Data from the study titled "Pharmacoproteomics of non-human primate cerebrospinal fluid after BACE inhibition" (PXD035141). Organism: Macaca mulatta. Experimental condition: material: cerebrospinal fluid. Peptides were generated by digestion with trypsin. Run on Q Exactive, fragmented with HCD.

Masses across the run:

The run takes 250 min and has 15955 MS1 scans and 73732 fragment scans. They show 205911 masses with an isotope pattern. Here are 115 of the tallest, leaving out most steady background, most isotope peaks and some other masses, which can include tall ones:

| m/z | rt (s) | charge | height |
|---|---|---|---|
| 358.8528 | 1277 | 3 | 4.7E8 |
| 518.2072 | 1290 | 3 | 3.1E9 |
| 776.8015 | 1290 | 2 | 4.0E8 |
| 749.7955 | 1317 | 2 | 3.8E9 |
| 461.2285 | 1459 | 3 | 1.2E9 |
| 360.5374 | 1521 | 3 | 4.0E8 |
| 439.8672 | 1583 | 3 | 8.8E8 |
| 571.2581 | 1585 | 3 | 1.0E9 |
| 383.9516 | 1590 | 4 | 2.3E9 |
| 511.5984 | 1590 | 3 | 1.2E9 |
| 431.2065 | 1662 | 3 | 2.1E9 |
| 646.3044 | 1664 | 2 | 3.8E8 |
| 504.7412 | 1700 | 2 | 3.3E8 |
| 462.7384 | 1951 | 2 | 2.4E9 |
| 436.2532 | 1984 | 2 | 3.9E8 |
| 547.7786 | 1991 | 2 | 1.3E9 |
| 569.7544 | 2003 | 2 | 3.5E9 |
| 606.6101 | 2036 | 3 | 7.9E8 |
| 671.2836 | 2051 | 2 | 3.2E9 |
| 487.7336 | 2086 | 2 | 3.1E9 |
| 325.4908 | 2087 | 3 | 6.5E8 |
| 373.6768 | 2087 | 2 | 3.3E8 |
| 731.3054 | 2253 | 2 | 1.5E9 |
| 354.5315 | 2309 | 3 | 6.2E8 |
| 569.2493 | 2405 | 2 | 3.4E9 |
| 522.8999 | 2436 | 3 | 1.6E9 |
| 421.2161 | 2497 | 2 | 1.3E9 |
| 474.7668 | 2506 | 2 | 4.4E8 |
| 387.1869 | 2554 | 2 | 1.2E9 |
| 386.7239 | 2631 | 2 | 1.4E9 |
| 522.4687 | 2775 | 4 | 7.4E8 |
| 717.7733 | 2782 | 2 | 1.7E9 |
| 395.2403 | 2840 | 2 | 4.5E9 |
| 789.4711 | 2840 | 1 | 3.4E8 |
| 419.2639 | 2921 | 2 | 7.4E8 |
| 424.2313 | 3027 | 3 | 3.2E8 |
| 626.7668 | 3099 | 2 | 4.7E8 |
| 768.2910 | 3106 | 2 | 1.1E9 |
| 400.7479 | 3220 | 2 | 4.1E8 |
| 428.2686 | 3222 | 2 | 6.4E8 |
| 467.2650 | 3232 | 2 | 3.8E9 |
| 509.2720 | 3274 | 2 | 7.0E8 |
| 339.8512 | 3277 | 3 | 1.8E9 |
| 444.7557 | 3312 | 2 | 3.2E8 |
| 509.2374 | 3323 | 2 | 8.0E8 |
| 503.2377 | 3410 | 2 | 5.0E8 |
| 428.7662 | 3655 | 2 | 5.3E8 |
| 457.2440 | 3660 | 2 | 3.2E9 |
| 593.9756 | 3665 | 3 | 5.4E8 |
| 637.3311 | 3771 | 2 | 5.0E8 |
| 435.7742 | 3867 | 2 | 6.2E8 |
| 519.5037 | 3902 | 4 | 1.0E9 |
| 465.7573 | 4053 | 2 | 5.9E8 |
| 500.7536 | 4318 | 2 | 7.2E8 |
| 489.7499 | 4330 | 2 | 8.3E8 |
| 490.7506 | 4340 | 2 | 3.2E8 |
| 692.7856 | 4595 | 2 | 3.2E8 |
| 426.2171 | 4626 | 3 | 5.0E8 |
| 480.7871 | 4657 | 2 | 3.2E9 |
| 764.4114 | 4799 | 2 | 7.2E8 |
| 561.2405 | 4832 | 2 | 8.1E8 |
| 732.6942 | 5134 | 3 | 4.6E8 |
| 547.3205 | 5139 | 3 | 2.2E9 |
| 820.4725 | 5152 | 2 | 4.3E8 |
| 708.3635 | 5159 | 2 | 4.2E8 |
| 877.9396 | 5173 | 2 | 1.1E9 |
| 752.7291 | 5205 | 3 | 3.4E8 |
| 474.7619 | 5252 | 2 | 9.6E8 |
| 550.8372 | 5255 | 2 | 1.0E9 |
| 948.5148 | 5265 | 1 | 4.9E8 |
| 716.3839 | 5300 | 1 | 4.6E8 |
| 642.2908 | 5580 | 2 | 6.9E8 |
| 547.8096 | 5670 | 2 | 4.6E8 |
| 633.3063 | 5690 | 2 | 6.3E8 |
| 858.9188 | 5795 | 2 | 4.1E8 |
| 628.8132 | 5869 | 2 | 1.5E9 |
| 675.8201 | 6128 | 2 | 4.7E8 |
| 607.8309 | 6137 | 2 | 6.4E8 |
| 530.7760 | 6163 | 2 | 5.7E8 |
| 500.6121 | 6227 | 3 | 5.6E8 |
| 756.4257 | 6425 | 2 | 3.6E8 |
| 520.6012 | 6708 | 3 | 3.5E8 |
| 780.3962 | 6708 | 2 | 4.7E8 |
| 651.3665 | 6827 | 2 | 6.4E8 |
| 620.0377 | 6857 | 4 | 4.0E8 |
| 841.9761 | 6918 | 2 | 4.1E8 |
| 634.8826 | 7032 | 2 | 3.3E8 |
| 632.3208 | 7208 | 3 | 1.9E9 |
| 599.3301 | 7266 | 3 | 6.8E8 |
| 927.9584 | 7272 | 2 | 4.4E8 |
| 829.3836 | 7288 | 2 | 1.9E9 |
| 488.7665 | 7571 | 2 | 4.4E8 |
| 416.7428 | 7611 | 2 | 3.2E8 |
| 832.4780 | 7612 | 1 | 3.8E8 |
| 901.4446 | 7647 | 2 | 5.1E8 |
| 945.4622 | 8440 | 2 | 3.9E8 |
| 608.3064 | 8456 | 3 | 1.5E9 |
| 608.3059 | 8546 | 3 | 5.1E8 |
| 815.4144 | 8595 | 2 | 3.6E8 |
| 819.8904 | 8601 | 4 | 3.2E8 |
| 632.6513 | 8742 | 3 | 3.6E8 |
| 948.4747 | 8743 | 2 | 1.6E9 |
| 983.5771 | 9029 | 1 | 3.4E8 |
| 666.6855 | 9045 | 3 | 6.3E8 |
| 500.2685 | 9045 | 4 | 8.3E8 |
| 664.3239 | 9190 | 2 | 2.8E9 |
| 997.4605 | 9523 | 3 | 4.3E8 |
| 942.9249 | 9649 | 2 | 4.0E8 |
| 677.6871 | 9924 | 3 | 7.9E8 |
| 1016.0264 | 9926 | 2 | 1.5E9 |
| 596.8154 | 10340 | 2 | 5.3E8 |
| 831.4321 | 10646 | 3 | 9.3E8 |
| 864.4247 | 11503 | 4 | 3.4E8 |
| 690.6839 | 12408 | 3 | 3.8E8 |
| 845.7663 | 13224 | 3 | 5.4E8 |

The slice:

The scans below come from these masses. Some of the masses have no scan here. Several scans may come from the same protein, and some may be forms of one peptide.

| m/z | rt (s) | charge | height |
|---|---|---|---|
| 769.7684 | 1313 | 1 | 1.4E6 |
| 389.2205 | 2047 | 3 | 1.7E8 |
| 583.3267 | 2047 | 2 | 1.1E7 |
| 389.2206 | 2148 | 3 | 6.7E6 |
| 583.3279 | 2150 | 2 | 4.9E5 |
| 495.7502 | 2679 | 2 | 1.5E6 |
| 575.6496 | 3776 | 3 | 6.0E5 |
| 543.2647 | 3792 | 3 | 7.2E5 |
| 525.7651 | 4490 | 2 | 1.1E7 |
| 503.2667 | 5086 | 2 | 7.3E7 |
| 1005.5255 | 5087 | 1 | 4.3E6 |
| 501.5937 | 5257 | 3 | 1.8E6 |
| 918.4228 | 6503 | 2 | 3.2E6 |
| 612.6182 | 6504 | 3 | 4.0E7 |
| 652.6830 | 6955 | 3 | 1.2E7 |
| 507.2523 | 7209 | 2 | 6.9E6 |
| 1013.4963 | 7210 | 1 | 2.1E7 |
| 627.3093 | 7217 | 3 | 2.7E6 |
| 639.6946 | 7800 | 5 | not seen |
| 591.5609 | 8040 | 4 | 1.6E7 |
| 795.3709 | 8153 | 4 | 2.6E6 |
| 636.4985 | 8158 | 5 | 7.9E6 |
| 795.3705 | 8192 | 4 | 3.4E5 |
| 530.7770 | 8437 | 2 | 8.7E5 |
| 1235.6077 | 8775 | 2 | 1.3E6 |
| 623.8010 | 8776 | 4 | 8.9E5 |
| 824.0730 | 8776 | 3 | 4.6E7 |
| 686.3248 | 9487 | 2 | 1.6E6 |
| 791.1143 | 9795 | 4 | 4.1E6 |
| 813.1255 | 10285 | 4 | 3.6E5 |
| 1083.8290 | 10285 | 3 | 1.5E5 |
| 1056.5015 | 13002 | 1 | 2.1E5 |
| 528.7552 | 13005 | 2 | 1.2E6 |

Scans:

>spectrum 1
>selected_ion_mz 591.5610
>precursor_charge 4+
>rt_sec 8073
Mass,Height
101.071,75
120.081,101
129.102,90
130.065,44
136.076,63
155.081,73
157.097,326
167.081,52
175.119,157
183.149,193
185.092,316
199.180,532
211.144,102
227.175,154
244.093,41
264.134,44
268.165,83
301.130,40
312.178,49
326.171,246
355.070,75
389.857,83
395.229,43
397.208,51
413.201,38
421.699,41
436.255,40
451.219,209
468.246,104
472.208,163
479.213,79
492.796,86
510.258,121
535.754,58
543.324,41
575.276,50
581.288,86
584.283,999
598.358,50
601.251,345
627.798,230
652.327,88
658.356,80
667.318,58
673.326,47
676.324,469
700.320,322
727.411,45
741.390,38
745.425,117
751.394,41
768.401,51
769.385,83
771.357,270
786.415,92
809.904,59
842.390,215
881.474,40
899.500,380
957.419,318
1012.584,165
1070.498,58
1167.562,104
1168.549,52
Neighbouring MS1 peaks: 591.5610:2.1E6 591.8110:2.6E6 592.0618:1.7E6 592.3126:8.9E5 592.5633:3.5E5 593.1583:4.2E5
Fragment matches: 175.119 y_1, 312.178 y_2, 472.208 y_3, 601.251 y_4, 301.130 y_4^2, 700.320 y_5, 771.357 y_6, 842.390 y_7, 421.699 y_7^2, 957.419 y_8, 479.213 y_8^2, 1070.498 y_9, 535.754 y_9^2, 1167.562 y_10, 584.283 y_10^2, 389.857 y_10^3, 627.798 y_11^2, 676.324 y_12^2, 451.219 y_12^3, 809.904 y_15^2, 227.175 b_2, 598.358 b_5, 745.425 b_6, 899.500 b_8, 1012.584 b_9, 575.276 y_10-H2O^2, 667.318 y_12-H2O^2, 727.411 b_6-H2O, 199.180 a_2, 155.081 internal PG, 157.097 internal PS-CO, 167.081 internal PS-H2O, 183.149 internal IP-CO, 185.092 internal PS, 211.144 internal IP, 244.093 internal QD, 268.165 internal PGI, 326.171 internal PLD, 395.229 internal IPSP, 397.208 internal PLDA, 413.201 internal SPLD, 468.246 internal PLDAA, 510.258 internal PSPLD, 101.071 imm Q, 120.081 imm F
Likeliest peptide: LLQDKFPGIPSPLDAAVEC[Carbamidomethyl]HR
Estimated confidence: near certain, 99%
Lower-ranked matches: none close
From: Hemopexin (EGK_06541, G7NE15)

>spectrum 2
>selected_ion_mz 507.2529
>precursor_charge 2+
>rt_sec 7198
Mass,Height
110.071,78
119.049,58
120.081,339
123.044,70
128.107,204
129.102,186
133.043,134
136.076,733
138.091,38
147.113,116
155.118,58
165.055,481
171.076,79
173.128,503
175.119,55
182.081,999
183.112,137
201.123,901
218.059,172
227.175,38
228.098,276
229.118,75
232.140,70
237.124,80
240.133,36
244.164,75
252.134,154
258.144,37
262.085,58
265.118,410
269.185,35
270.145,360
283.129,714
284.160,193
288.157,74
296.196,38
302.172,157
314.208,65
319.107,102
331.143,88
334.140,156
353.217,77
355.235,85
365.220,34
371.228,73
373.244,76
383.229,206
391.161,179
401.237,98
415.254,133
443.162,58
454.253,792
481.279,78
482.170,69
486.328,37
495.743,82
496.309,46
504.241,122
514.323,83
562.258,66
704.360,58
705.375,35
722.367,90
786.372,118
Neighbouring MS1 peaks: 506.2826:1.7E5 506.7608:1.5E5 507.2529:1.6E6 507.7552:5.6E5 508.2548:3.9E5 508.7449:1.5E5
Fragment matches: 182.081 y_1, 283.129 y_2, 443.162 y_3, 201.123 b_2, 288.157 b_3, 401.237 b_4, 514.323 b_5, 265.118 y_2-H2O, 482.170 y_4-H2O, 183.112 b_2-H2O, 270.145 b_3-H2O, 383.229 b_4-H2O, 496.309 b_5-H2O, 173.128 a_2, 373.244 a_4, 486.328 a_5, 218.059 internal GC[Carbamidomethyl], 227.175 internal LL, 262.085 internal C[Carbamidomethyl]T, 284.160 internal TSL-H2O, 296.196 internal SLL-H2O, 302.172 internal TSL, 314.208 internal SLL, 319.107 internal GC[Carbamidomethyl]T, 331.143 internal LGC[Carbamidomethyl], 371.228 internal SLLG, 415.254 internal TSLL, 133.043 imm C(cam), 136.076 imm Y
Likeliest peptide: VTSLLGC[Carbamidomethyl]TY
Estimated confidence: near certain, 99%
Lower-ranked matches: none close
From: Hemopexin (EGK_06541, G7NE15)

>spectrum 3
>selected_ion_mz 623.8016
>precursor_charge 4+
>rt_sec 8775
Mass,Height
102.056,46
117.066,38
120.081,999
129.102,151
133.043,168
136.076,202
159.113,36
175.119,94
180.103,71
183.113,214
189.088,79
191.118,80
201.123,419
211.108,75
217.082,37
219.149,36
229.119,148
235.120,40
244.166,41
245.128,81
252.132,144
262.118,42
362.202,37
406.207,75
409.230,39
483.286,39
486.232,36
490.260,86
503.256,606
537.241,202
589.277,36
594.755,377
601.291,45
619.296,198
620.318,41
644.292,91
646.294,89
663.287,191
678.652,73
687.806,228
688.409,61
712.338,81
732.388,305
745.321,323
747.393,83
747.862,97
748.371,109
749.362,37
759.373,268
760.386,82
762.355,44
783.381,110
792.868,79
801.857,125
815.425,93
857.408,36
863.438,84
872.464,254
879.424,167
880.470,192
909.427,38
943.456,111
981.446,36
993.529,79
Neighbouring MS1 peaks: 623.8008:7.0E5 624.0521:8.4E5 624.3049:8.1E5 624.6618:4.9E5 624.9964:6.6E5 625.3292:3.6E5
Fragment matches: 175.119 y_1, 406.207 y_4, 503.256 y_5, 252.132 y_5^2, 663.287 y_6, 762.355 y_7, 909.427 y_8, 594.755 y_11^2, 644.292 y_12^2, 687.806 y_13^2, 745.321 y_14^2, 801.857 y_15^2, 943.456 y_18^2, 229.119 b_2, 486.232 y_5-NH3, 211.108 b_2-H2O, 589.277 b_6-H2O, 646.294 b_7-H2O, 759.373 b_8-H2O, 872.464 b_9-H2O, 712.338 b_14-H2O^2, 747.862 b_15-H2O^2, 783.381 b_16-H2O^2, 102.056 a_1, 201.123 a_2, 619.296 precursor-H2O^4, 235.120 internal PH, 120.081 imm F, 133.043 imm C(cam)
Likeliest peptide: EVGSPHGIILDSVDAAFVC[Carbamidomethyl]PGSSR + a sodium ion in place of a proton (+21.982 Da) (site open)
Estimated confidence: very likely, 90%
Lower-ranked matches: none close
From: Hemopexin (EGK_06541, G7NE15)

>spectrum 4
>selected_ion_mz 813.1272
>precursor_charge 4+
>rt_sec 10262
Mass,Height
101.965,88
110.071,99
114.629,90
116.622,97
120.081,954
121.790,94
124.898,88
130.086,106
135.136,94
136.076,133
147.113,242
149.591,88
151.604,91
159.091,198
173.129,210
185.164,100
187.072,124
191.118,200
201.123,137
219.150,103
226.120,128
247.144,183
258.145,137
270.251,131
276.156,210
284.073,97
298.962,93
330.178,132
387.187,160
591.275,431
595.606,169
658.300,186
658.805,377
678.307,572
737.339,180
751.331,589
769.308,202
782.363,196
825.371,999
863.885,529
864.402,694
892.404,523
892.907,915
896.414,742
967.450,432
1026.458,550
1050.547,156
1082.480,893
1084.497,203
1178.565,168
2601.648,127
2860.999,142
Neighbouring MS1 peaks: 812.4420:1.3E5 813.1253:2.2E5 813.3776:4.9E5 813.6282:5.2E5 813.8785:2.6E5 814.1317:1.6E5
Fragment matches: 147.113 y_1, 276.156 y_2, 591.275 y_4, 678.307 y_5, 825.371 y_6, 896.414 y_7, 967.450 y_8, 1082.480 y_9, 769.308 b_6, 658.300 b_11^2, 751.331 b_12^2, 863.885 b_14^2, 892.404 b_15^2, 1084.497 b_19^2, 130.086 y_1-NH3, 258.145 y_2-H2O, 387.187 y_3-H2O, 1026.458 b_18-NH3^2, 173.129 internal TV-CO, 187.072 internal DA, 201.123 internal TV, 226.120 internal PQ, 110.071 imm H, 120.081 imm F, 159.091 imm W, 892.907 b_15^2 M+1
Likeliest peptide: DGWHSWPIAHQWPQGPSTVDAAFSWEEK
Estimated confidence: very likely, 90%
Lower-ranked matches: none close
From: Hemopexin (EGK_06541, G7NE15)

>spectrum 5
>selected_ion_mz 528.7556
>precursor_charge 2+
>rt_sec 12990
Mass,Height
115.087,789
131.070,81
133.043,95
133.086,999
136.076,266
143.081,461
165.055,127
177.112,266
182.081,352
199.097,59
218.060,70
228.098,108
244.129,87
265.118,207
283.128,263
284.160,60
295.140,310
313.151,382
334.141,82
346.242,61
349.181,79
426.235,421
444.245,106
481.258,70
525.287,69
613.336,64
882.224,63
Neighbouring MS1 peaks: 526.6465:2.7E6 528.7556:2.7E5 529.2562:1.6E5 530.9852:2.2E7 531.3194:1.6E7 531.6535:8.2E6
Compared with scan 2, the neutral mass is about 43.01 Da heavier. Recurring here: scan 2's y_1 and y_2. Moved by the same mass: that scan's b_2 to 244.129, b_4 to 444.245.
Fragment matches: 182.081 y_1, 283.128 y_2, 143.081 b_1, 244.129 b_2, 444.245 b_4, 265.118 y_2-H2O, 313.151 b_3-H2O, 426.235 b_4-H2O, 115.087 a_1, 218.060 internal GC[Carbamidomethyl], 133.043 imm C(cam), 136.076 imm Y
Likeliest peptide: [Carbamyl]-VTSLLGC[Carbamidomethyl]TY
Estimated confidence: very likely, 90%
Lower-ranked matches: none close
From: Hemopexin (EGK_06541, G7NE15)

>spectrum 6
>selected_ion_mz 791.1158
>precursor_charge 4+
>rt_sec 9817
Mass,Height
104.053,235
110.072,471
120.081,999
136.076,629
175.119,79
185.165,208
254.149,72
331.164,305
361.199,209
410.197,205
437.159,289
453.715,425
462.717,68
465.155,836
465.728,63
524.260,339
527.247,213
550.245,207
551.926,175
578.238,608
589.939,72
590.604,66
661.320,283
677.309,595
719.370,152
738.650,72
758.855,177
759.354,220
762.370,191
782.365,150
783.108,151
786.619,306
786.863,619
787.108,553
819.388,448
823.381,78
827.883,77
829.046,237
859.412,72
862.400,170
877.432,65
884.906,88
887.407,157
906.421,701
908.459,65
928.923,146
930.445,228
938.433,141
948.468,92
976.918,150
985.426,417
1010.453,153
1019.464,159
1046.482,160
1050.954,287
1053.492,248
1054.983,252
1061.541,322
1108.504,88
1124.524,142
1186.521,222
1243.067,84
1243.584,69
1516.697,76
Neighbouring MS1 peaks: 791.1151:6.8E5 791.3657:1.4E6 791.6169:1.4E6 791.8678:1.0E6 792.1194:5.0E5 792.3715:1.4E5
Fragment matches: 175.119 y_1, 361.199 y_2, 524.260 y_3, 661.320 y_4, 331.164 y_4^2, 762.370 y_5, 819.388 y_6, 410.197 y_6^2, 906.421 y_7, 453.715 y_7^2, 1053.492 y_8, 527.247 y_8^2, 1124.524 y_9, 1516.697 y_13, 758.855 y_13^2, 551.926 y_14^3, 589.939 y_15^3, 985.426 y_17^2, 1050.954 y_18^2, 1186.521 y_21^2, 1243.067 y_22^2, 829.046 y_22^3, 465.155 b_4, 578.238 b_5, 677.309 b_6, 877.432 b_8, 948.468 b_9, 1061.541 b_10, 823.381 b_15^2, 887.407 b_17^2, 1019.464 b_19^2, 1054.983 b_20^2, 976.918 y_17-NH3^2, 859.412 b_8-H2O, 930.445 b_9-H2O, 465.728 b_9-H2O^2, 928.923 b_18-H2O^2, 1010.453 b_19-H2O^2, 1046.482 b_20-NH3^2, 437.159 a_4, 550.245 a_5, 786.619 precursor-H2O^4, 786.863 precursor-NH3^4, 104.053 imm M, 110.072 imm H, 120.081 imm F, 136.076 imm Y, 759.354 y_13^2 M+1, 787.108 precursor-NH3^4 M+1
Likeliest peptide: C[Pyro-carbamidomethyl]SPHLVLSALMSDNHGATYAFSGTHYWR
Estimated confidence: likely, 70%
Lower-ranked matches: anything else [long shot, 30%]
From: Hemopexin (EGK_06541, G7NE15), if the peptide is right

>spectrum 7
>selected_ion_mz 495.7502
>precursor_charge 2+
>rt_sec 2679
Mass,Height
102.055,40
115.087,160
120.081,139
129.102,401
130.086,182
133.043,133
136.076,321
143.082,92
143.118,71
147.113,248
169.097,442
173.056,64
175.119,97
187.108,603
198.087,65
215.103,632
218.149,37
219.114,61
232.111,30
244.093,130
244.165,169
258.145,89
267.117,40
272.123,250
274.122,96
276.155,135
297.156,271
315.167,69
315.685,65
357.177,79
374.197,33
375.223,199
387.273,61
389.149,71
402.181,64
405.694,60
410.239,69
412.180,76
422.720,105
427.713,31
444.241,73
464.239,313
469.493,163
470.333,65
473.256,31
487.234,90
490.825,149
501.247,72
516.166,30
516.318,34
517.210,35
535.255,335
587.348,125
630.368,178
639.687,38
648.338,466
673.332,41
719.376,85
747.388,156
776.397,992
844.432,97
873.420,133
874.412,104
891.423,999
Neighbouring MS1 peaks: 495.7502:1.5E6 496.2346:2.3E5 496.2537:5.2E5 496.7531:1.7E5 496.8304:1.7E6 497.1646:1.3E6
Fragment matches: 147.113 y_1, 276.155 y_2, 375.223 y_3, 535.255 y_4, 648.338 y_5, 719.376 y_6, 776.397 y_7, 891.423 y_8, 215.103 b_2, 272.123 b_3, 129.102 y_1-H2O, 130.086 y_1-NH3, 258.145 y_2-H2O, 873.420 y_8-H2O, 187.108 a_2, 487.234 precursor-NH3^2, 173.056 internal DG, 244.093 internal DGA, 274.122 internal LC[Carbamidomethyl], 357.177 internal DGAL, 389.149 internal C[Carbamidomethyl]VE, 402.181 internal GALC[Carbamidomethyl], 102.055 imm E, 133.043 imm C(cam)
Likeliest peptide: VDGALC[Carbamidomethyl]VEK
Estimated confidence: near certain, 99%
Lower-ranked matches: none close
From: Hemopexin (EGK_06541, G7NE15)

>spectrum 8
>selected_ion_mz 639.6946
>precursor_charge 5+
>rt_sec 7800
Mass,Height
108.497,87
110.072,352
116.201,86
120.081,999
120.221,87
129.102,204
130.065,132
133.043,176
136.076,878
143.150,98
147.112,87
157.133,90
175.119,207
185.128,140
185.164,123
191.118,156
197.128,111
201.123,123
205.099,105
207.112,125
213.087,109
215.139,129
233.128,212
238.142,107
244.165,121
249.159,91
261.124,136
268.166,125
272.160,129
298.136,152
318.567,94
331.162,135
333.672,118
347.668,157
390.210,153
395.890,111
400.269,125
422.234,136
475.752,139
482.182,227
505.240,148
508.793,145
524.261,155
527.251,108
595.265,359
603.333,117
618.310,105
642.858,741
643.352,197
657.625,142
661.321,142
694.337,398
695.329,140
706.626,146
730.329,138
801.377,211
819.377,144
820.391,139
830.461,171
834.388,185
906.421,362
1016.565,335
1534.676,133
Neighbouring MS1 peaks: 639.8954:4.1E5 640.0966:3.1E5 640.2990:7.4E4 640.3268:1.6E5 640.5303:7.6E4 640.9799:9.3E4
Fragment matches: 175.119 y_1, 524.261 y_3, 661.321 y_4, 331.162 y_4^2, 819.377 y_6, 906.421 y_7, 527.251 y_8^2, 730.329 y_12^2, 834.388 y_22^3, 482.182 b_4, 595.265 b_5, 298.136 b_5^2, 694.337 b_6, 347.668 b_6^2, 801.377 y_6-H2O, 133.043 a_1, 157.133 internal AL-CO, 185.128 internal AL, 201.123 internal LS, 261.124 internal LM[Oxidation], 272.160 internal LSA, 110.072 imm H, 120.081 imm F, 136.076 imm Y
Likeliest peptide: C[Carbamidomethyl]SPHLVLSALM[Oxidation]SDNHGATYAFSGTHYWR
Estimated confidence: very likely, 90%
Lower-ranked matches: none close
From: Hemopexin (EGK_06541, G7NE15)

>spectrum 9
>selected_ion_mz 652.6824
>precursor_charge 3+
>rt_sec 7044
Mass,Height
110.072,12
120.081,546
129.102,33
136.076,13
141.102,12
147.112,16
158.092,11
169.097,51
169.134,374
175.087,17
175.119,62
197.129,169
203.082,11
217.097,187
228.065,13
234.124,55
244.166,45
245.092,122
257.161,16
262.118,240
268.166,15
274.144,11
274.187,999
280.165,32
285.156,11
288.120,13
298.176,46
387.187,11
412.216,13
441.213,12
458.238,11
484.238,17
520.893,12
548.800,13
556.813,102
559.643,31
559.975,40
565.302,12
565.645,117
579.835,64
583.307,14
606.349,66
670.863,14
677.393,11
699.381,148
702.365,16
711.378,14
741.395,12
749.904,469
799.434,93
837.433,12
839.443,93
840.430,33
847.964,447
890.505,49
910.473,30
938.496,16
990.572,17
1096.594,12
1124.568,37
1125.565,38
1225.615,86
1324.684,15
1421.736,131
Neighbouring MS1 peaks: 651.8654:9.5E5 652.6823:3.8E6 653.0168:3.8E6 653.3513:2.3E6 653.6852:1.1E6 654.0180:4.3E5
Fragment matches: 175.119 y_1, 274.187 y_2, 556.813 y_9^2, 606.349 y_10^2, 670.863 y_11^2, 699.381 y_12^2, 749.904 y_13^2, 799.434 y_14^2, 847.964 y_15^2, 565.645 y_15^3, 262.118 b_2, 458.238 b_4, 158.092 y_1-NH3, 257.161 y_2-NH3, 741.395 y_13-NH3^2, 839.443 y_15-NH3^2, 245.092 b_2-NH3, 441.213 b_4-NH3, 234.124 a_2, 169.134 internal PV-CO, 197.129 internal PV, 280.165 internal PVT-H2O, 288.120 internal TGE, 298.176 internal PVT, 387.187 internal VTGE, 412.216 internal NPVT, 484.238 internal PVTGE, 583.307 internal PVTGEV, 120.081 imm F, 136.076 imm Y
Likeliest peptide: FNPVTGEVPPRYPLDVR
Estimated confidence: near certain, 99%
Lower-ranked matches: none close
From: Hemopexin (EGK_06541, G7NE15)

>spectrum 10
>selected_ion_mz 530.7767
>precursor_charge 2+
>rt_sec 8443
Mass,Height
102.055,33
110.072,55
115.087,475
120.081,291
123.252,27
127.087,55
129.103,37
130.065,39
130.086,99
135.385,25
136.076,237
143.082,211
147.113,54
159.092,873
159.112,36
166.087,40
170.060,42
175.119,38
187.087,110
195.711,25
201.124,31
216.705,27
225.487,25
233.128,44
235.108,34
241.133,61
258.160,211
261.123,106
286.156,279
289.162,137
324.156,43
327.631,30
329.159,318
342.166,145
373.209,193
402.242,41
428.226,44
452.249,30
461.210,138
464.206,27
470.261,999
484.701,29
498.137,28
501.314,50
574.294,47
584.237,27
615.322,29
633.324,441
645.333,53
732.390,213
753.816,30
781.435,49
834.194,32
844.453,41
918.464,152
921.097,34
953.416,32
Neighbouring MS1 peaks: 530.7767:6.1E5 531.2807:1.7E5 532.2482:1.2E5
Fragment matches: 147.113 y_1, 373.209 y_3, 470.261 y_4, 633.324 y_5, 732.390 y_6, 918.464 y_7, 143.082 b_1, 329.159 b_2, 428.226 b_3, 129.103 y_1-H2O, 130.086 y_1-NH3, 452.249 y_4-H2O, 115.087 a_1, 233.128 internal YP-CO, 258.160 internal WV-CO, 261.123 internal YP, 286.156 internal WV, 324.156 internal PPE, 102.055 imm E, 136.076 imm Y, 159.092 imm W
Likeliest peptide: [Carbamyl]-VWVYPPEK
Estimated confidence: very likely, 90%
Lower-ranked matches: none close
From: Hemopexin (EGK_06541, G7NE15)

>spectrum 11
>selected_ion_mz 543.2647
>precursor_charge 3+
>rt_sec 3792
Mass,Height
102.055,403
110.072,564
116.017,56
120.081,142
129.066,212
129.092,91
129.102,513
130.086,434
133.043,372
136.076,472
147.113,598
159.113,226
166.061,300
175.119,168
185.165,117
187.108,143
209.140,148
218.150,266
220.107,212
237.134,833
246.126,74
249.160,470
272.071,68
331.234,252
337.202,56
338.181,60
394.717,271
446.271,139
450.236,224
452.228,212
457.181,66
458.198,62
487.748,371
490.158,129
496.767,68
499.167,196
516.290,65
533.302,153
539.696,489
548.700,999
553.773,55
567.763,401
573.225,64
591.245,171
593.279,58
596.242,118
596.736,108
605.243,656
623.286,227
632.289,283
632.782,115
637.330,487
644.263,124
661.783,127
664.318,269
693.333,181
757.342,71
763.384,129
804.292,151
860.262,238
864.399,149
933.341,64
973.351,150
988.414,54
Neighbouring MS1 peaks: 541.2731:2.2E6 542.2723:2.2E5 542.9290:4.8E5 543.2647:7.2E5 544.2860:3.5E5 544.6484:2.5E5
Fragment matches: 175.119 y_1, 446.271 y_4, 533.302 y_5, 693.333 y_6, 864.399 y_8, 593.279 b_4, 664.318 b_5, 763.384 b_6, 661.783 b_12-NH3^2, 133.043 imm C(cam), 136.076 imm Y
Likeliest peptide: RYWSAVGNC[Carbamidomethyl]SSALR isolated at M+1
Estimated confidence: very likely, 90%
Lower-ranked matches: none close
From: Hemopexin (EGK_06541, G7NE15)

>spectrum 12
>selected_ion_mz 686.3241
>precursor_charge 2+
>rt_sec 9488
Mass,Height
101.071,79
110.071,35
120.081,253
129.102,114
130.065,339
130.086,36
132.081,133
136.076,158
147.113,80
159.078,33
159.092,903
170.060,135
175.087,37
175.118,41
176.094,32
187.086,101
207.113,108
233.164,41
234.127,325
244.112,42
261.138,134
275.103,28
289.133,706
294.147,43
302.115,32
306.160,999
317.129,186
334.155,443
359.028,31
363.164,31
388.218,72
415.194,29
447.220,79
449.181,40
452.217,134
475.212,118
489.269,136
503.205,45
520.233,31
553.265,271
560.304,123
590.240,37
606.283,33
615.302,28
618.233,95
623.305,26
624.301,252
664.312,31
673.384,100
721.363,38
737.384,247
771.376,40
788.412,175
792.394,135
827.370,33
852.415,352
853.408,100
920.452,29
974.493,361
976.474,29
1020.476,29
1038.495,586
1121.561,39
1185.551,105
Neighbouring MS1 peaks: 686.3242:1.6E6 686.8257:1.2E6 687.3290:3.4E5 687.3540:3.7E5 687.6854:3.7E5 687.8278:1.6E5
Fragment matches: 147.113 y_1, 294.147 y_2, 452.217 y_4, 553.265 y_5, 624.301 y_6, 737.384 y_7, 852.415 y_8, 1038.495 y_9, 1185.551 y_10, 334.155 b_2, 520.233 b_3, 129.102 y_1-H2O, 130.086 y_1-NH3, 388.218 y_4-CH4SO, 489.269 y_5-CH4SO, 560.304 y_6-CH4SO, 673.384 y_7-CH4SO, 788.412 y_8-CH4SO, 974.493 y_9-CH4SO, 1020.476 y_9-H2O, 1121.561 y_10-CH4SO, 306.160 a_2, 159.078 internal TG, 302.115 internal WD, 415.194 internal WDL, 449.181 internal FWD, 120.081 imm F, 159.092 imm W
Likeliest peptide: WFWDLATGTM[Oxidation]K
Estimated confidence: near certain, 99%
Lower-ranked matches: none close
From: Hemopexin (EGK_06541, G7NE15)

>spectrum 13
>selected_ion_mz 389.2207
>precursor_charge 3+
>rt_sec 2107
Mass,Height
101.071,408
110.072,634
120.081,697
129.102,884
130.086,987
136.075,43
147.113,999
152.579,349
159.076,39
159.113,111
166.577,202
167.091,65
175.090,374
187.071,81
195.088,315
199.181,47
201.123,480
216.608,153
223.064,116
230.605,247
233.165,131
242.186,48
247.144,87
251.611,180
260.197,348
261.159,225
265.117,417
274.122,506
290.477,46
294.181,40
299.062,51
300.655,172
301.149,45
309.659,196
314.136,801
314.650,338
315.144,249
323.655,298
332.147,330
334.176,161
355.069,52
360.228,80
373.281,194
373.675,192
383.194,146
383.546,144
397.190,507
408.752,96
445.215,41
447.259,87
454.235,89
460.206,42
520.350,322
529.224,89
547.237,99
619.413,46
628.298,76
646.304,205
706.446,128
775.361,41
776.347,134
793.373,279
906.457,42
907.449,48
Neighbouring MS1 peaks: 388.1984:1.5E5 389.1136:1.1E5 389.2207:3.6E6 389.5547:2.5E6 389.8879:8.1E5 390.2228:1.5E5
Fragment matches: 147.113 y_1, 260.197 y_2, 373.281 y_3, 520.350 y_4, 619.413 y_5, 706.446 y_6, 195.088 b_2, 332.147 b_3, 166.577 b_3^2, 460.206 b_4, 230.605 b_4^2, 547.237 b_5, 274.122 b_5^2, 646.304 b_6, 323.655 b_6^2, 793.373 b_7, 397.190 b_7^2, 906.457 b_8, 129.102 y_1-H2O, 130.086 y_1-NH3, 242.186 y_2-H2O, 408.752 y_7-H2O^2, 314.136 b_3-H2O, 529.224 b_5-H2O, 265.117 b_5-H2O^2, 628.298 b_6-H2O, 314.650 b_6-H2O^2, 315.144 b_6-NH3^2, 775.361 b_7-H2O, 776.347 b_7-NH3, 445.215 b_8-NH3^2, 167.091 a_2, 383.546 precursor-NH3^3, 233.165 internal FL-CO, 247.144 internal VF, 261.159 internal FL, 334.176 internal SVF, 360.228 internal VFL, 447.259 internal SVFL, 101.071 imm Q, 110.072 imm H, 120.081 imm F
Likeliest peptide: HGHQSVFLIK
Estimated confidence: near certain, 99%
Lower-ranked matches: none close
From: Hemopexin (EGK_06541, G7NE15)

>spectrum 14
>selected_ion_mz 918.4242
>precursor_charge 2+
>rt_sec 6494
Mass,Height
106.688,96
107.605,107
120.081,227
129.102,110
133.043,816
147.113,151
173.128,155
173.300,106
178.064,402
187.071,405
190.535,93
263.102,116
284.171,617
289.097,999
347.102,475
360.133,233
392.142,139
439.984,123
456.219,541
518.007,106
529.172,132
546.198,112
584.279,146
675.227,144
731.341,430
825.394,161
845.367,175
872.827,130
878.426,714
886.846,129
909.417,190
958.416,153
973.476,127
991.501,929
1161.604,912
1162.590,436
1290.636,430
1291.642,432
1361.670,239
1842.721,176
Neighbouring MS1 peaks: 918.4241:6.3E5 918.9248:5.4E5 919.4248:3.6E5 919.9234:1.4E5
Fragment matches: 147.113 y_1, 284.171 y_2, 456.219 y_4, 584.279 y_5, 731.341 y_6, 878.426 y_7, 991.501 y_8, 1161.604 y_10, 1290.636 y_11, 1361.670 y_12, 825.394 y_14^2, 187.071 b_2, 347.102 b_3, 546.198 b_5, 958.416 b_9, 845.367 b_15^2, 129.102 y_1-H2O, 973.476 y_8-H2O, 529.172 b_5-NH3, 909.417 precursor-H2O^2, 289.097 internal C[Carbamidomethyl]Q, 360.133 internal C[Carbamidomethyl]QA, 120.081 imm F, 133.043 imm C(cam), 1291.642 y_11 M+1
Likeliest peptide: GEC[Carbamidomethyl]QAEGILFFQGDHK
Estimated confidence: near certain, 99%
Lower-ranked matches: none close
From: Hemopexin (EGK_06541, G7NE15)

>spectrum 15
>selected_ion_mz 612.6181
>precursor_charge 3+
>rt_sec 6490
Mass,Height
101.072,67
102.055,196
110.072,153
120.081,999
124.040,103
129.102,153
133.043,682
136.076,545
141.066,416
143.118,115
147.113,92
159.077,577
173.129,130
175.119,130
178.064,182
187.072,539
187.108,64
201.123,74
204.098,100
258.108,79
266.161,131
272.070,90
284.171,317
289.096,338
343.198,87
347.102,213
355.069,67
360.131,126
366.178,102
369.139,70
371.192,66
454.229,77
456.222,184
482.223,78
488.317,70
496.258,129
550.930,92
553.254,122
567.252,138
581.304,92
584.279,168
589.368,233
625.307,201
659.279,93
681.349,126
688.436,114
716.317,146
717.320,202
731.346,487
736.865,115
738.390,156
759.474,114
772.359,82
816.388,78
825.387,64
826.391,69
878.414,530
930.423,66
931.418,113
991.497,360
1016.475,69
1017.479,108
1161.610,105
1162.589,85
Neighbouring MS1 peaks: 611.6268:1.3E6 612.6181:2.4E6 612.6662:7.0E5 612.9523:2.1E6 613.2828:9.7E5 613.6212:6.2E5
Same neutral mass as scan 14, at another charge and at about the same time. Recurring here: scan 14's y_2, y_4, y_5, y_6, y_7, y_8, y_10 and y_14^2.
Fragment matches: 147.113 y_1, 284.171 y_2, 456.222 y_4, 584.279 y_5, 731.346 y_6, 366.178 y_6^2, 878.414 y_7, 991.497 y_8, 496.258 y_8^2, 1161.610 y_10, 581.304 y_10^2, 681.349 y_12^2, 825.387 y_14^2, 187.072 b_2, 347.102 b_3, 129.102 y_1-H2O, 266.161 y_2-H2O, 567.252 y_5-NH3, 736.865 y_13-NH3^2, 816.388 y_14-H2O^2, 159.077 a_2, 258.108 internal AEG, 289.096 internal C[Carbamidomethyl]Q, 360.131 internal C[Carbamidomethyl]QA, 371.192 internal AEGI, 101.072 imm Q, 102.055 imm E, 110.072 imm H, 120.081 imm F, 133.043 imm C(cam)
Likeliest peptide: GEC[Carbamidomethyl]QAEGILFFQGDHK
Estimated confidence: near certain, 99%
Lower-ranked matches: none close
From: Hemopexin (EGK_06541, G7NE15)
Another precursor seems to contribute: KEPSQGTTTFAVTSILR (3+, m/z 612.67): 175.119 y_1, 488.317 y_4, 589.368 y_5, 688.436 y_6, 759.474 y_7

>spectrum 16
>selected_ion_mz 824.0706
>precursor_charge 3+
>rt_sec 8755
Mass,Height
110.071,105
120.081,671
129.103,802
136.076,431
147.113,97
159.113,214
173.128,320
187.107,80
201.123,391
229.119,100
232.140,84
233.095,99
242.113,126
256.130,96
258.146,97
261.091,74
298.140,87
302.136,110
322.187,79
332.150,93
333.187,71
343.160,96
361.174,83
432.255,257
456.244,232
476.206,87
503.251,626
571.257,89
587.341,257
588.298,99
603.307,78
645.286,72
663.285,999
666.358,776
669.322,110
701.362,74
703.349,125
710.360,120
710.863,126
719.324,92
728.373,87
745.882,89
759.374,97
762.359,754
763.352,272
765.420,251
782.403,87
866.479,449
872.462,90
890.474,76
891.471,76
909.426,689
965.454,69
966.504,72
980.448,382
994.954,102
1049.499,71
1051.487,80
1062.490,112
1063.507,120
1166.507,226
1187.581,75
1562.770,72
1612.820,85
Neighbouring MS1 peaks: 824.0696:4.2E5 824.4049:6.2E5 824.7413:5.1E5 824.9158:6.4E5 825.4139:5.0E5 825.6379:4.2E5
Compared with scan 3, the neutral mass is about 21.99 Da lighter. Recurring here: scan 3's b_2, y_5, y_6, y_7 and y_8.
Fragment matches: 503.251 y_5, 663.285 y_6, 332.150 y_6^2, 762.359 y_7, 909.426 y_8, 980.448 y_9, 1051.487 y_10, 1166.507 y_11, 229.119 b_2, 890.474 b_9, 603.307 b_12^2, 710.360 b_14^2, 745.882 b_15^2, 645.286 y_6-H2O, 759.374 b_8-H2O, 872.462 b_9-H2O, 701.362 b_14-H2O^2, 201.123 a_2, 258.146 a_3, 159.113 internal SV-CO, 187.107 internal SV, 242.113 internal GSP, 302.136 internal DSV, 110.071 imm H, 120.081 imm F, 710.863 b_14^2 M+1, 891.471 b_9 M+1
Likeliest peptide: EVGSPHGIILDSVDAAFVC[Carbamidomethyl]PGSSR
Estimated confidence: very likely, 90%
Lower-ranked matches: none close
From: Hemopexin (EGK_06541, G7NE15)

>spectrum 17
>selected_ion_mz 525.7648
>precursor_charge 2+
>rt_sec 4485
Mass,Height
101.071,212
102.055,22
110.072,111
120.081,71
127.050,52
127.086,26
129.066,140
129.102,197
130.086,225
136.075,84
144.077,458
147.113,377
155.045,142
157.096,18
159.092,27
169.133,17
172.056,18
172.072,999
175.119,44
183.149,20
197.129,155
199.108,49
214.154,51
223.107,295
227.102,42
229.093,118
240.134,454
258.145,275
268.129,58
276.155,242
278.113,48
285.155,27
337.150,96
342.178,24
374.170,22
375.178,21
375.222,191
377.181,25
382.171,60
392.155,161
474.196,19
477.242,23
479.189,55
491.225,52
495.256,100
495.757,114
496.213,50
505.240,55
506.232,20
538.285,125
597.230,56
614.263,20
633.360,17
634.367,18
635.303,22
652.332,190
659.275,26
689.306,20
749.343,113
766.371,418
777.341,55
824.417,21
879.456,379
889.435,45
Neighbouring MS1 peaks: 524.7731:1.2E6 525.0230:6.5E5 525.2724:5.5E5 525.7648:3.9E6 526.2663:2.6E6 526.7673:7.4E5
Fragment matches: 147.113 y_1, 766.371 y_6, 879.456 y_7, 172.072 b_2, 285.155 b_3, 129.102 y_1-H2O, 130.086 y_1-NH3, 258.145 y_2-NH3, 749.343 y_6-NH3, 375.178 y_6-NH3^2, 155.045 b_2-NH3, 268.129 b_3-NH3, 144.077 a_2, 101.071 imm Q, 120.081 imm F
Likeliest peptide: GNLFTDQQK
Estimated confidence: long shot, 25%
Lower-ranked matches: anything else [likely, 75%]
From: Shortage in chiasmata 1 (SHOC1, F7FAQ3), if the peptide is right

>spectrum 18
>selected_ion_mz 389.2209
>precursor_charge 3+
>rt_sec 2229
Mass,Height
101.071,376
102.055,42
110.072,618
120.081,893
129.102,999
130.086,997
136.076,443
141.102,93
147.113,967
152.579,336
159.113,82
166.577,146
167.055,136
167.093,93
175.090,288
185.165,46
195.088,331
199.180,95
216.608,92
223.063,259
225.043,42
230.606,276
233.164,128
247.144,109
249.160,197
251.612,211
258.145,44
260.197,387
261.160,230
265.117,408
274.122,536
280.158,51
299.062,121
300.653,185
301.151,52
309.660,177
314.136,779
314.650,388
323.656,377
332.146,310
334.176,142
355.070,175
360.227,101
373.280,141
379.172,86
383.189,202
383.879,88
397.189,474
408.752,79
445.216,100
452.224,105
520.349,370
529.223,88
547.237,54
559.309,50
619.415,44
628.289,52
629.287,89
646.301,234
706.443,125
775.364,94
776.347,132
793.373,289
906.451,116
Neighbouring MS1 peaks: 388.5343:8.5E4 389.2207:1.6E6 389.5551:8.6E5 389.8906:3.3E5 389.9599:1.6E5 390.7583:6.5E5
The same precursor as scan 13, but 2 min later. Shared peaks include that scan's b_7^2, b_8, y_1, y_2, y_3, y_4, y_5 and y_6.
Fragment matches: 147.113 y_1, 260.197 y_2, 373.280 y_3, 520.349 y_4, 619.415 y_5, 706.443 y_6, 195.088 b_2, 332.146 b_3, 166.577 b_3^2, 230.606 b_4^2, 547.237 b_5, 274.122 b_5^2, 646.301 b_6, 323.656 b_6^2, 793.373 b_7, 397.189 b_7^2, 906.451 b_8, 129.102 y_1-H2O, 130.086 y_1-NH3, 408.752 y_7-H2O^2, 314.136 b_3-H2O, 529.223 b_5-H2O, 265.117 b_5-H2O^2, 628.289 b_6-H2O, 314.650 b_6-H2O^2, 775.364 b_7-H2O, 776.347 b_7-NH3, 445.216 b_8-NH3^2, 167.093 a_2, 233.164 internal FL-CO, 247.144 internal VF, 261.160 internal FL, 334.176 internal SVF, 360.227 internal VFL, 452.224 internal HQSV, 101.071 imm Q, 110.072 imm H, 120.081 imm F
Likeliest peptide: HGHQSVFLIK
Estimated confidence: near certain, 99%
Lower-ranked matches: none close
From: Hemopexin (EGK_06541, G7NE15)

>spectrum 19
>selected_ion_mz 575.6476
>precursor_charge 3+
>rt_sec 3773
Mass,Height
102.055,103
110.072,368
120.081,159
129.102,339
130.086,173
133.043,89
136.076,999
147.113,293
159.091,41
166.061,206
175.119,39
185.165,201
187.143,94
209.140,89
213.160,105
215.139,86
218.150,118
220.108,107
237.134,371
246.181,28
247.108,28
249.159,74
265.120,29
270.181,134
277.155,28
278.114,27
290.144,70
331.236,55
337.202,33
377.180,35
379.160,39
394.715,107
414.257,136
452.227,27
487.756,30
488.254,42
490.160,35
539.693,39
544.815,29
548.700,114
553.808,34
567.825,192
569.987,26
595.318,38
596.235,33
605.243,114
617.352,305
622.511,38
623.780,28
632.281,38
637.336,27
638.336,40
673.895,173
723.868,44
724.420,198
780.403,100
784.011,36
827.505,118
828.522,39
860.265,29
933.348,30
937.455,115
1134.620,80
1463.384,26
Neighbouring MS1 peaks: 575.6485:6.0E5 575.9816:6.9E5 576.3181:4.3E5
Fragment matches: 147.113 y_1, 827.505 y_6, 414.257 y_6^2, 1134.620 y_9, 567.825 y_9^2, 617.352 y_10^2, 673.895 y_11^2, 724.420 y_12^2, 278.114 b_3, 379.160 b_4, 129.102 y_1-H2O, 130.086 y_1-NH3, 102.055 imm E, 136.076 imm Y
Likeliest peptide: GGYTLVSGYPK[Carbamidomethyl]RLEK
Estimated confidence: long shot, 35%
Lower-ranked matches: anything else [likely, 65%]
From: Hemopexin (EGK_06541, G7NE15), if the peptide is right

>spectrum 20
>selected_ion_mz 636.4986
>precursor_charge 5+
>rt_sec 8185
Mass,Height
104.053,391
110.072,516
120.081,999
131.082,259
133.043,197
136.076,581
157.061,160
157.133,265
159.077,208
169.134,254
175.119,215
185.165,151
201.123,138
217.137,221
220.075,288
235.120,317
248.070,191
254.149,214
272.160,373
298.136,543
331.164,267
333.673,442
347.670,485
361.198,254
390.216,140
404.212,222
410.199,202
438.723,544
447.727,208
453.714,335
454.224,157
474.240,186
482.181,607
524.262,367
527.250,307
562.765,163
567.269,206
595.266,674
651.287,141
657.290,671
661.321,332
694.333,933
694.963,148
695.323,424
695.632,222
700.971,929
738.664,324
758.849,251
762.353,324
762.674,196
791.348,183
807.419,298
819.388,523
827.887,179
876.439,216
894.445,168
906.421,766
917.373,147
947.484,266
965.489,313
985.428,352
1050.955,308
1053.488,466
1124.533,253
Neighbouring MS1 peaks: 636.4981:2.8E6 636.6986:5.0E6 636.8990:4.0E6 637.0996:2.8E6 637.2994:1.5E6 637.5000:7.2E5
Against scan 8, this peptide measures about 15.98 Da lighter. Recurring here: scan 8's b_6^2, y_1, y_3, y_4, y_4^2, y_6, y_7 and y_8^2.
Fragment matches: 175.119 y_1, 361.198 y_2, 524.262 y_3, 661.321 y_4, 331.164 y_4^2, 819.388 y_6, 410.199 y_6^2, 906.421 y_7, 453.714 y_7^2, 1053.488 y_8, 527.250 y_8^2, 1124.533 y_9, 562.765 y_9^2, 758.849 y_13^2, 985.428 y_17^2, 657.290 y_17^3, 1050.955 y_18^2, 700.971 y_18^3, 738.664 y_19^3, 791.348 y_21^3, 248.070 b_2, 482.181 b_4, 595.266 b_5, 298.136 b_5^2, 694.333 b_6, 347.670 b_6^2, 807.419 b_7, 404.212 b_7^2, 894.445 b_8, 447.727 b_8^2, 965.489 b_9, 876.439 b_8-H2O, 438.723 b_8-H2O^2, 947.484 b_9-H2O, 474.240 b_9-H2O^2, 133.043 a_1, 220.075 a_2, 567.269 a_5, 131.082 internal SA-CO, 159.077 internal SA, 201.123 internal LS, 235.120 internal PH, 254.149 internal LSA-H2O, 272.160 internal LSA, 104.053 imm M, 110.072 imm H, 120.081 imm F, 136.076 imm Y
Likeliest peptide: C[Carbamidomethyl]SPHLVLSALMSDNHGATYAFSGTHYWR
Estimated confidence: near certain, 99%
Lower-ranked matches: none close
From: Hemopexin (EGK_06541, G7NE15)

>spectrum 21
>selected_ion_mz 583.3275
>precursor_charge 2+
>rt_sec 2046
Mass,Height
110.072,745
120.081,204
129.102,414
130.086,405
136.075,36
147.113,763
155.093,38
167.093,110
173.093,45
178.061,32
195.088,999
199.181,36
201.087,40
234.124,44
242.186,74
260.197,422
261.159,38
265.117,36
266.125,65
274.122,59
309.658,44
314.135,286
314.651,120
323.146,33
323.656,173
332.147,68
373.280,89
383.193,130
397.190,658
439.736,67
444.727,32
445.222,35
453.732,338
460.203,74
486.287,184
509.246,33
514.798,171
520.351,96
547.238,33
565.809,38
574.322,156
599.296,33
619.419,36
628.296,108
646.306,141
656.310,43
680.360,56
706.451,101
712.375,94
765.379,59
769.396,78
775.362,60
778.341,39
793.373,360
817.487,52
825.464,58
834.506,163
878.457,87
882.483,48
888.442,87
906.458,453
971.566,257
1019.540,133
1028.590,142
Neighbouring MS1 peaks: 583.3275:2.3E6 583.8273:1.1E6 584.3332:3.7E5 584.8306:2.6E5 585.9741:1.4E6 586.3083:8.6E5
Same neutral mass as scan 13, at another charge. The peaks in common include scan 13's b_7^2, b_8, y_1, y_2, y_3, y_4, y_5 and y_6.
Fragment matches: 147.113 y_1, 260.197 y_2, 373.280 y_3, 520.351 y_4, 619.419 y_5, 706.451 y_6, 834.506 y_7, 971.566 y_8, 486.287 y_8^2, 1028.590 y_9, 514.798 y_9^2, 195.088 b_2, 332.147 b_3, 460.203 b_4, 547.238 b_5, 274.122 b_5^2, 646.306 b_6, 323.656 b_6^2, 793.373 b_7, 397.190 b_7^2, 906.458 b_8, 453.732 b_8^2, 1019.540 b_9, 129.102 y_1-H2O, 130.086 y_1-NH3, 242.186 y_2-H2O, 817.487 y_7-NH3, 314.135 b_3-H2O, 265.117 b_5-H2O^2, 628.296 b_6-H2O, 314.651 b_6-H2O^2, 775.362 b_7-H2O, 888.442 b_8-H2O, 444.727 b_8-H2O^2, 445.222 b_8-NH3^2, 167.093 a_2, 765.379 a_7, 878.457 a_8, 574.322 precursor-H2O^2, 261.159 internal FL, 266.125 internal HQ, 323.146 internal GHQ, 110.072 imm H, 120.081 imm F
Likeliest peptide: HGHQSVFLIK
Estimated confidence: near certain, 99%
Lower-ranked matches: none close
From: Hemopexin (EGK_06541, G7NE15)

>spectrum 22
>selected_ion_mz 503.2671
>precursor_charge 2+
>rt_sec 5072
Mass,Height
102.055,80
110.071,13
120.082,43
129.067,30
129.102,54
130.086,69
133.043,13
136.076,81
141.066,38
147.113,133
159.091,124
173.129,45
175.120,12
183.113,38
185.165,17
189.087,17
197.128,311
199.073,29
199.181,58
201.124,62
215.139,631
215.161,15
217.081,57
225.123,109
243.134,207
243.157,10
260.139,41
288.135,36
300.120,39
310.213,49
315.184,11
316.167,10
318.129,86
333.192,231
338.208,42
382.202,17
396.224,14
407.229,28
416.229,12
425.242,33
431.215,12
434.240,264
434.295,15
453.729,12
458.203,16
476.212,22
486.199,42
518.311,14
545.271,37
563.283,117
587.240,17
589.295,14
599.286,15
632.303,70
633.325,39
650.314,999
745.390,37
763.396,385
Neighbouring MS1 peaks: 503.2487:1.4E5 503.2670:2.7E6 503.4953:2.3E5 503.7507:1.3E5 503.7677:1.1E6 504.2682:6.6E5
Fragment matches: 147.113 y_1, 333.192 y_2, 434.240 y_3, 563.283 y_4, 650.314 y_5, 763.396 y_6, 382.202 y_6^2, 243.134 b_2, 129.102 y_1-H2O, 130.086 y_1-NH3, 315.184 y_2-H2O, 316.167 y_2-NH3, 416.229 y_3-H2O, 545.271 y_4-H2O, 632.303 y_5-H2O, 745.390 y_6-H2O, 225.123 b_2-H2O, 338.208 b_3-H2O, 425.242 b_4-H2O, 102.055 a_1, 215.139 a_2, 173.129 internal IS-CO, 183.113 internal IS-H2O, 189.087 internal SE-CO, 199.073 internal SE-H2O, 201.124 internal IS, 217.081 internal SE, 260.139 internal TW-CO, 288.135 internal TW, 300.120 internal SET-H2O, 318.129 internal SET, 431.215 internal ISET, 159.091 imm W
Likeliest peptide: ELISETWK
Estimated confidence: near certain, 99%
Lower-ranked matches: none close
From: Hemopexin (EGK_06541, G7NE15)

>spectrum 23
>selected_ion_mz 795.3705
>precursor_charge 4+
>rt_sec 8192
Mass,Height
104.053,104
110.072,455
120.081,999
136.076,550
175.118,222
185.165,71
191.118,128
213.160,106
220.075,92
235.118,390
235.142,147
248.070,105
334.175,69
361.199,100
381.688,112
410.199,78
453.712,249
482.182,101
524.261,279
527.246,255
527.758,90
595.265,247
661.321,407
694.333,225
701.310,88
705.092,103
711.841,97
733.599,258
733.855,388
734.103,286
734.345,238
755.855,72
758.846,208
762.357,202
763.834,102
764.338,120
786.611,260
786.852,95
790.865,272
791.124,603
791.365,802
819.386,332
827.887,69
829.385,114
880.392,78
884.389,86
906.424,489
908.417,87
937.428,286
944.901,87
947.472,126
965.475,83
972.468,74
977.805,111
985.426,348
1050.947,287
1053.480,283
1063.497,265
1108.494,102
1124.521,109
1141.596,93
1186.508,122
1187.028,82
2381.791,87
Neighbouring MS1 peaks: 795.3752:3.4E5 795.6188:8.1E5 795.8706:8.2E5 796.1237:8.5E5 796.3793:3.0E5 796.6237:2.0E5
The same neutral mass as scan 20, in a different charge state and at about the same time. Recurring here: scan 20's y_7^2, y_8, y_8^2, y_9, y_13^2, y_17^2, y_18^2 and y_21^3.
Fragment matches: 175.118 y_1, 361.199 y_2, 524.261 y_3, 661.321 y_4, 762.357 y_5, 381.688 y_5^2, 819.386 y_6, 410.199 y_6^2, 906.424 y_7, 453.712 y_7^2, 1053.480 y_8, 527.246 y_8^2, 1124.521 y_9, 758.846 y_13^2, 884.389 y_15^2, 985.426 y_17^2, 1050.947 y_18^2, 1186.508 y_21^2, 791.365 y_21^3, 977.805 y_26^3, 733.599 y_26^4, 248.070 b_2, 482.182 b_4, 595.265 b_5, 694.333 b_6, 965.475 b_9, 1063.497 b_20^2, 947.472 b_9-H2O, 937.428 b_18-H2O^2, 220.075 a_2, 790.865 precursor-H2O^4, 791.124 precursor-NH3^4, 185.165 internal LV-CO, 213.160 internal LV, 235.118 internal PH, 104.053 imm M, 110.072 imm H, 120.081 imm F, 136.076 imm Y, 733.855 y_26^4 M+1, 734.103 y_26^4 M+2
Likeliest peptide: C[Carbamidomethyl]SPHLVLSALMSDNHGATYAFSGTHYWR
Estimated confidence: near certain, 99%
Lower-ranked matches: none close
From: Hemopexin (EGK_06541, G7NE15)

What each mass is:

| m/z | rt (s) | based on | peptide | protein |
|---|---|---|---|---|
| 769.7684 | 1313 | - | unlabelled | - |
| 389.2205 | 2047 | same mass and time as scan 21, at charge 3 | HGHQSVFLIK | Hemopexin (G7NE15) |
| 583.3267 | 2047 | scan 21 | HGHQSVFLIK | Hemopexin (G7NE15) |
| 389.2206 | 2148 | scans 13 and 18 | HGHQSVFLIK | Hemopexin (G7NE15) |
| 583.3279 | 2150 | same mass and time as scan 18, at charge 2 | HGHQSVFLIK | Hemopexin (G7NE15) |
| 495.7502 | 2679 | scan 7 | VDGALC[Carbamidomethyl]VEK | Hemopexin (G7NE15) |
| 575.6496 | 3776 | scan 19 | GGYTLVSGYPK[Carbamidomethyl]RLEK (only a guess) | Hemopexin (G7NE15), if the peptide is right |
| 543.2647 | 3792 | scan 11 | RYWSAVGNC[Carbamidomethyl]SSALR isolated at M+1 | Hemopexin (G7NE15) |
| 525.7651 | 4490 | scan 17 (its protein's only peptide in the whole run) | GNLFTDQQK (only a guess) | SHOC1, if the peptide is right (rests on one peptide) |
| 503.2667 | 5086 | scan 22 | ELISETWK | Hemopexin (G7NE15) |
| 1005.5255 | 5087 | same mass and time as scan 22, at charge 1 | ELISETWK | Hemopexin (G7NE15) |
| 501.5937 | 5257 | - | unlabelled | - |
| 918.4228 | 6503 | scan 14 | GEC[Carbamidomethyl]QAEGILFFQGDHK | Hemopexin (G7NE15) |
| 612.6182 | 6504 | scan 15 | GEC[Carbamidomethyl]QAEGILFFQGDHK | Hemopexin (G7NE15) |
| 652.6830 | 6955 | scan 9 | FNPVTGEVPPRYPLDVR | Hemopexin (G7NE15) |
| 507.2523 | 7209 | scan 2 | VTSLLGC[Carbamidomethyl]TY | Hemopexin (G7NE15) |
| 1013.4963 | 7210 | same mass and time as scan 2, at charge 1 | VTSLLGC[Carbamidomethyl]TY | Hemopexin (G7NE15) |
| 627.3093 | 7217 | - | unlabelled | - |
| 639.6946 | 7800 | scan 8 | C[Carbamidomethyl]SPHLVLSALM[Oxidation]SDNHGATYAFSGTHYWR | Hemopexin (G7NE15) |
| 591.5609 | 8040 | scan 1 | LLQDKFPGIPSPLDAAVEC[Carbamidomethyl]HR | Hemopexin (G7NE15) |
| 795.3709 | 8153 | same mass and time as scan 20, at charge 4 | C[Carbamidomethyl]SPHLVLSALMSDNHGATYAFSGTHYWR | Hemopexin (G7NE15) |
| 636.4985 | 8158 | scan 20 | C[Carbamidomethyl]SPHLVLSALMSDNHGATYAFSGTHYWR | Hemopexin (G7NE15) |
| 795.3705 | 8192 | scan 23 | C[Carbamidomethyl]SPHLVLSALMSDNHGATYAFSGTHYWR | Hemopexin (G7NE15) |
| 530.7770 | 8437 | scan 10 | [Carbamyl]-VWVYPPEK | Hemopexin (G7NE15) |
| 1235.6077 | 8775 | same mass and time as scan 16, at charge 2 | EVGSPHGIILDSVDAAFVC[Carbamidomethyl]PGSSR | Hemopexin (G7NE15) |
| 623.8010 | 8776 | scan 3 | EVGSPHGIILDSVDAAFVC[Carbamidomethyl]PGSSR and a sodium ion in place of a proton (+21.982 Da), position not fixed by the fragments | Hemopexin (G7NE15) |
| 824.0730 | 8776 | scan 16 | EVGSPHGIILDSVDAAFVC[Carbamidomethyl]PGSSR | Hemopexin (G7NE15) |
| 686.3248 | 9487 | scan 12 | WFWDLATGTM[Oxidation]K | Hemopexin (G7NE15) |
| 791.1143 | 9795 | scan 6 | C[Pyro-carbamidomethyl]SPHLVLSALMSDNHGATYAFSGTHYWR (uncertain) | Hemopexin (G7NE15), if the peptide is right |
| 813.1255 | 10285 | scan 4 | DGWHSWPIAHQWPQGPSTVDAAFSWEEK | Hemopexin (G7NE15) |
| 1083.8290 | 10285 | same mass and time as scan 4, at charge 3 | DGWHSWPIAHQWPQGPSTVDAAFSWEEK | Hemopexin (G7NE15) |
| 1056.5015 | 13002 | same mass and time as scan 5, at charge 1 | [Carbamyl]-VTSLLGC[Carbamidomethyl]TY | Hemopexin (G7NE15) |
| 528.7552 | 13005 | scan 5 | [Carbamyl]-VTSLLGC[Carbamidomethyl]TY | Hemopexin (G7NE15) |

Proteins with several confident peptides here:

- Scans 1, 2, 3, 4, 5, 7, 8, 9, 10, 11, 12, 13, 14, 15, 16, 18, 20, 21, 22 and 23: 13 peptides of Hemopexin (EGK_06541, G7NE15). These scans cover residues 84-91, 103-112, 116-123, 131-178, 180-193, 209-225, 257-284, 290-317, 348-371, 403-411 and 454-462 of its 462 residues. Scans 6 and 19 may belong here too.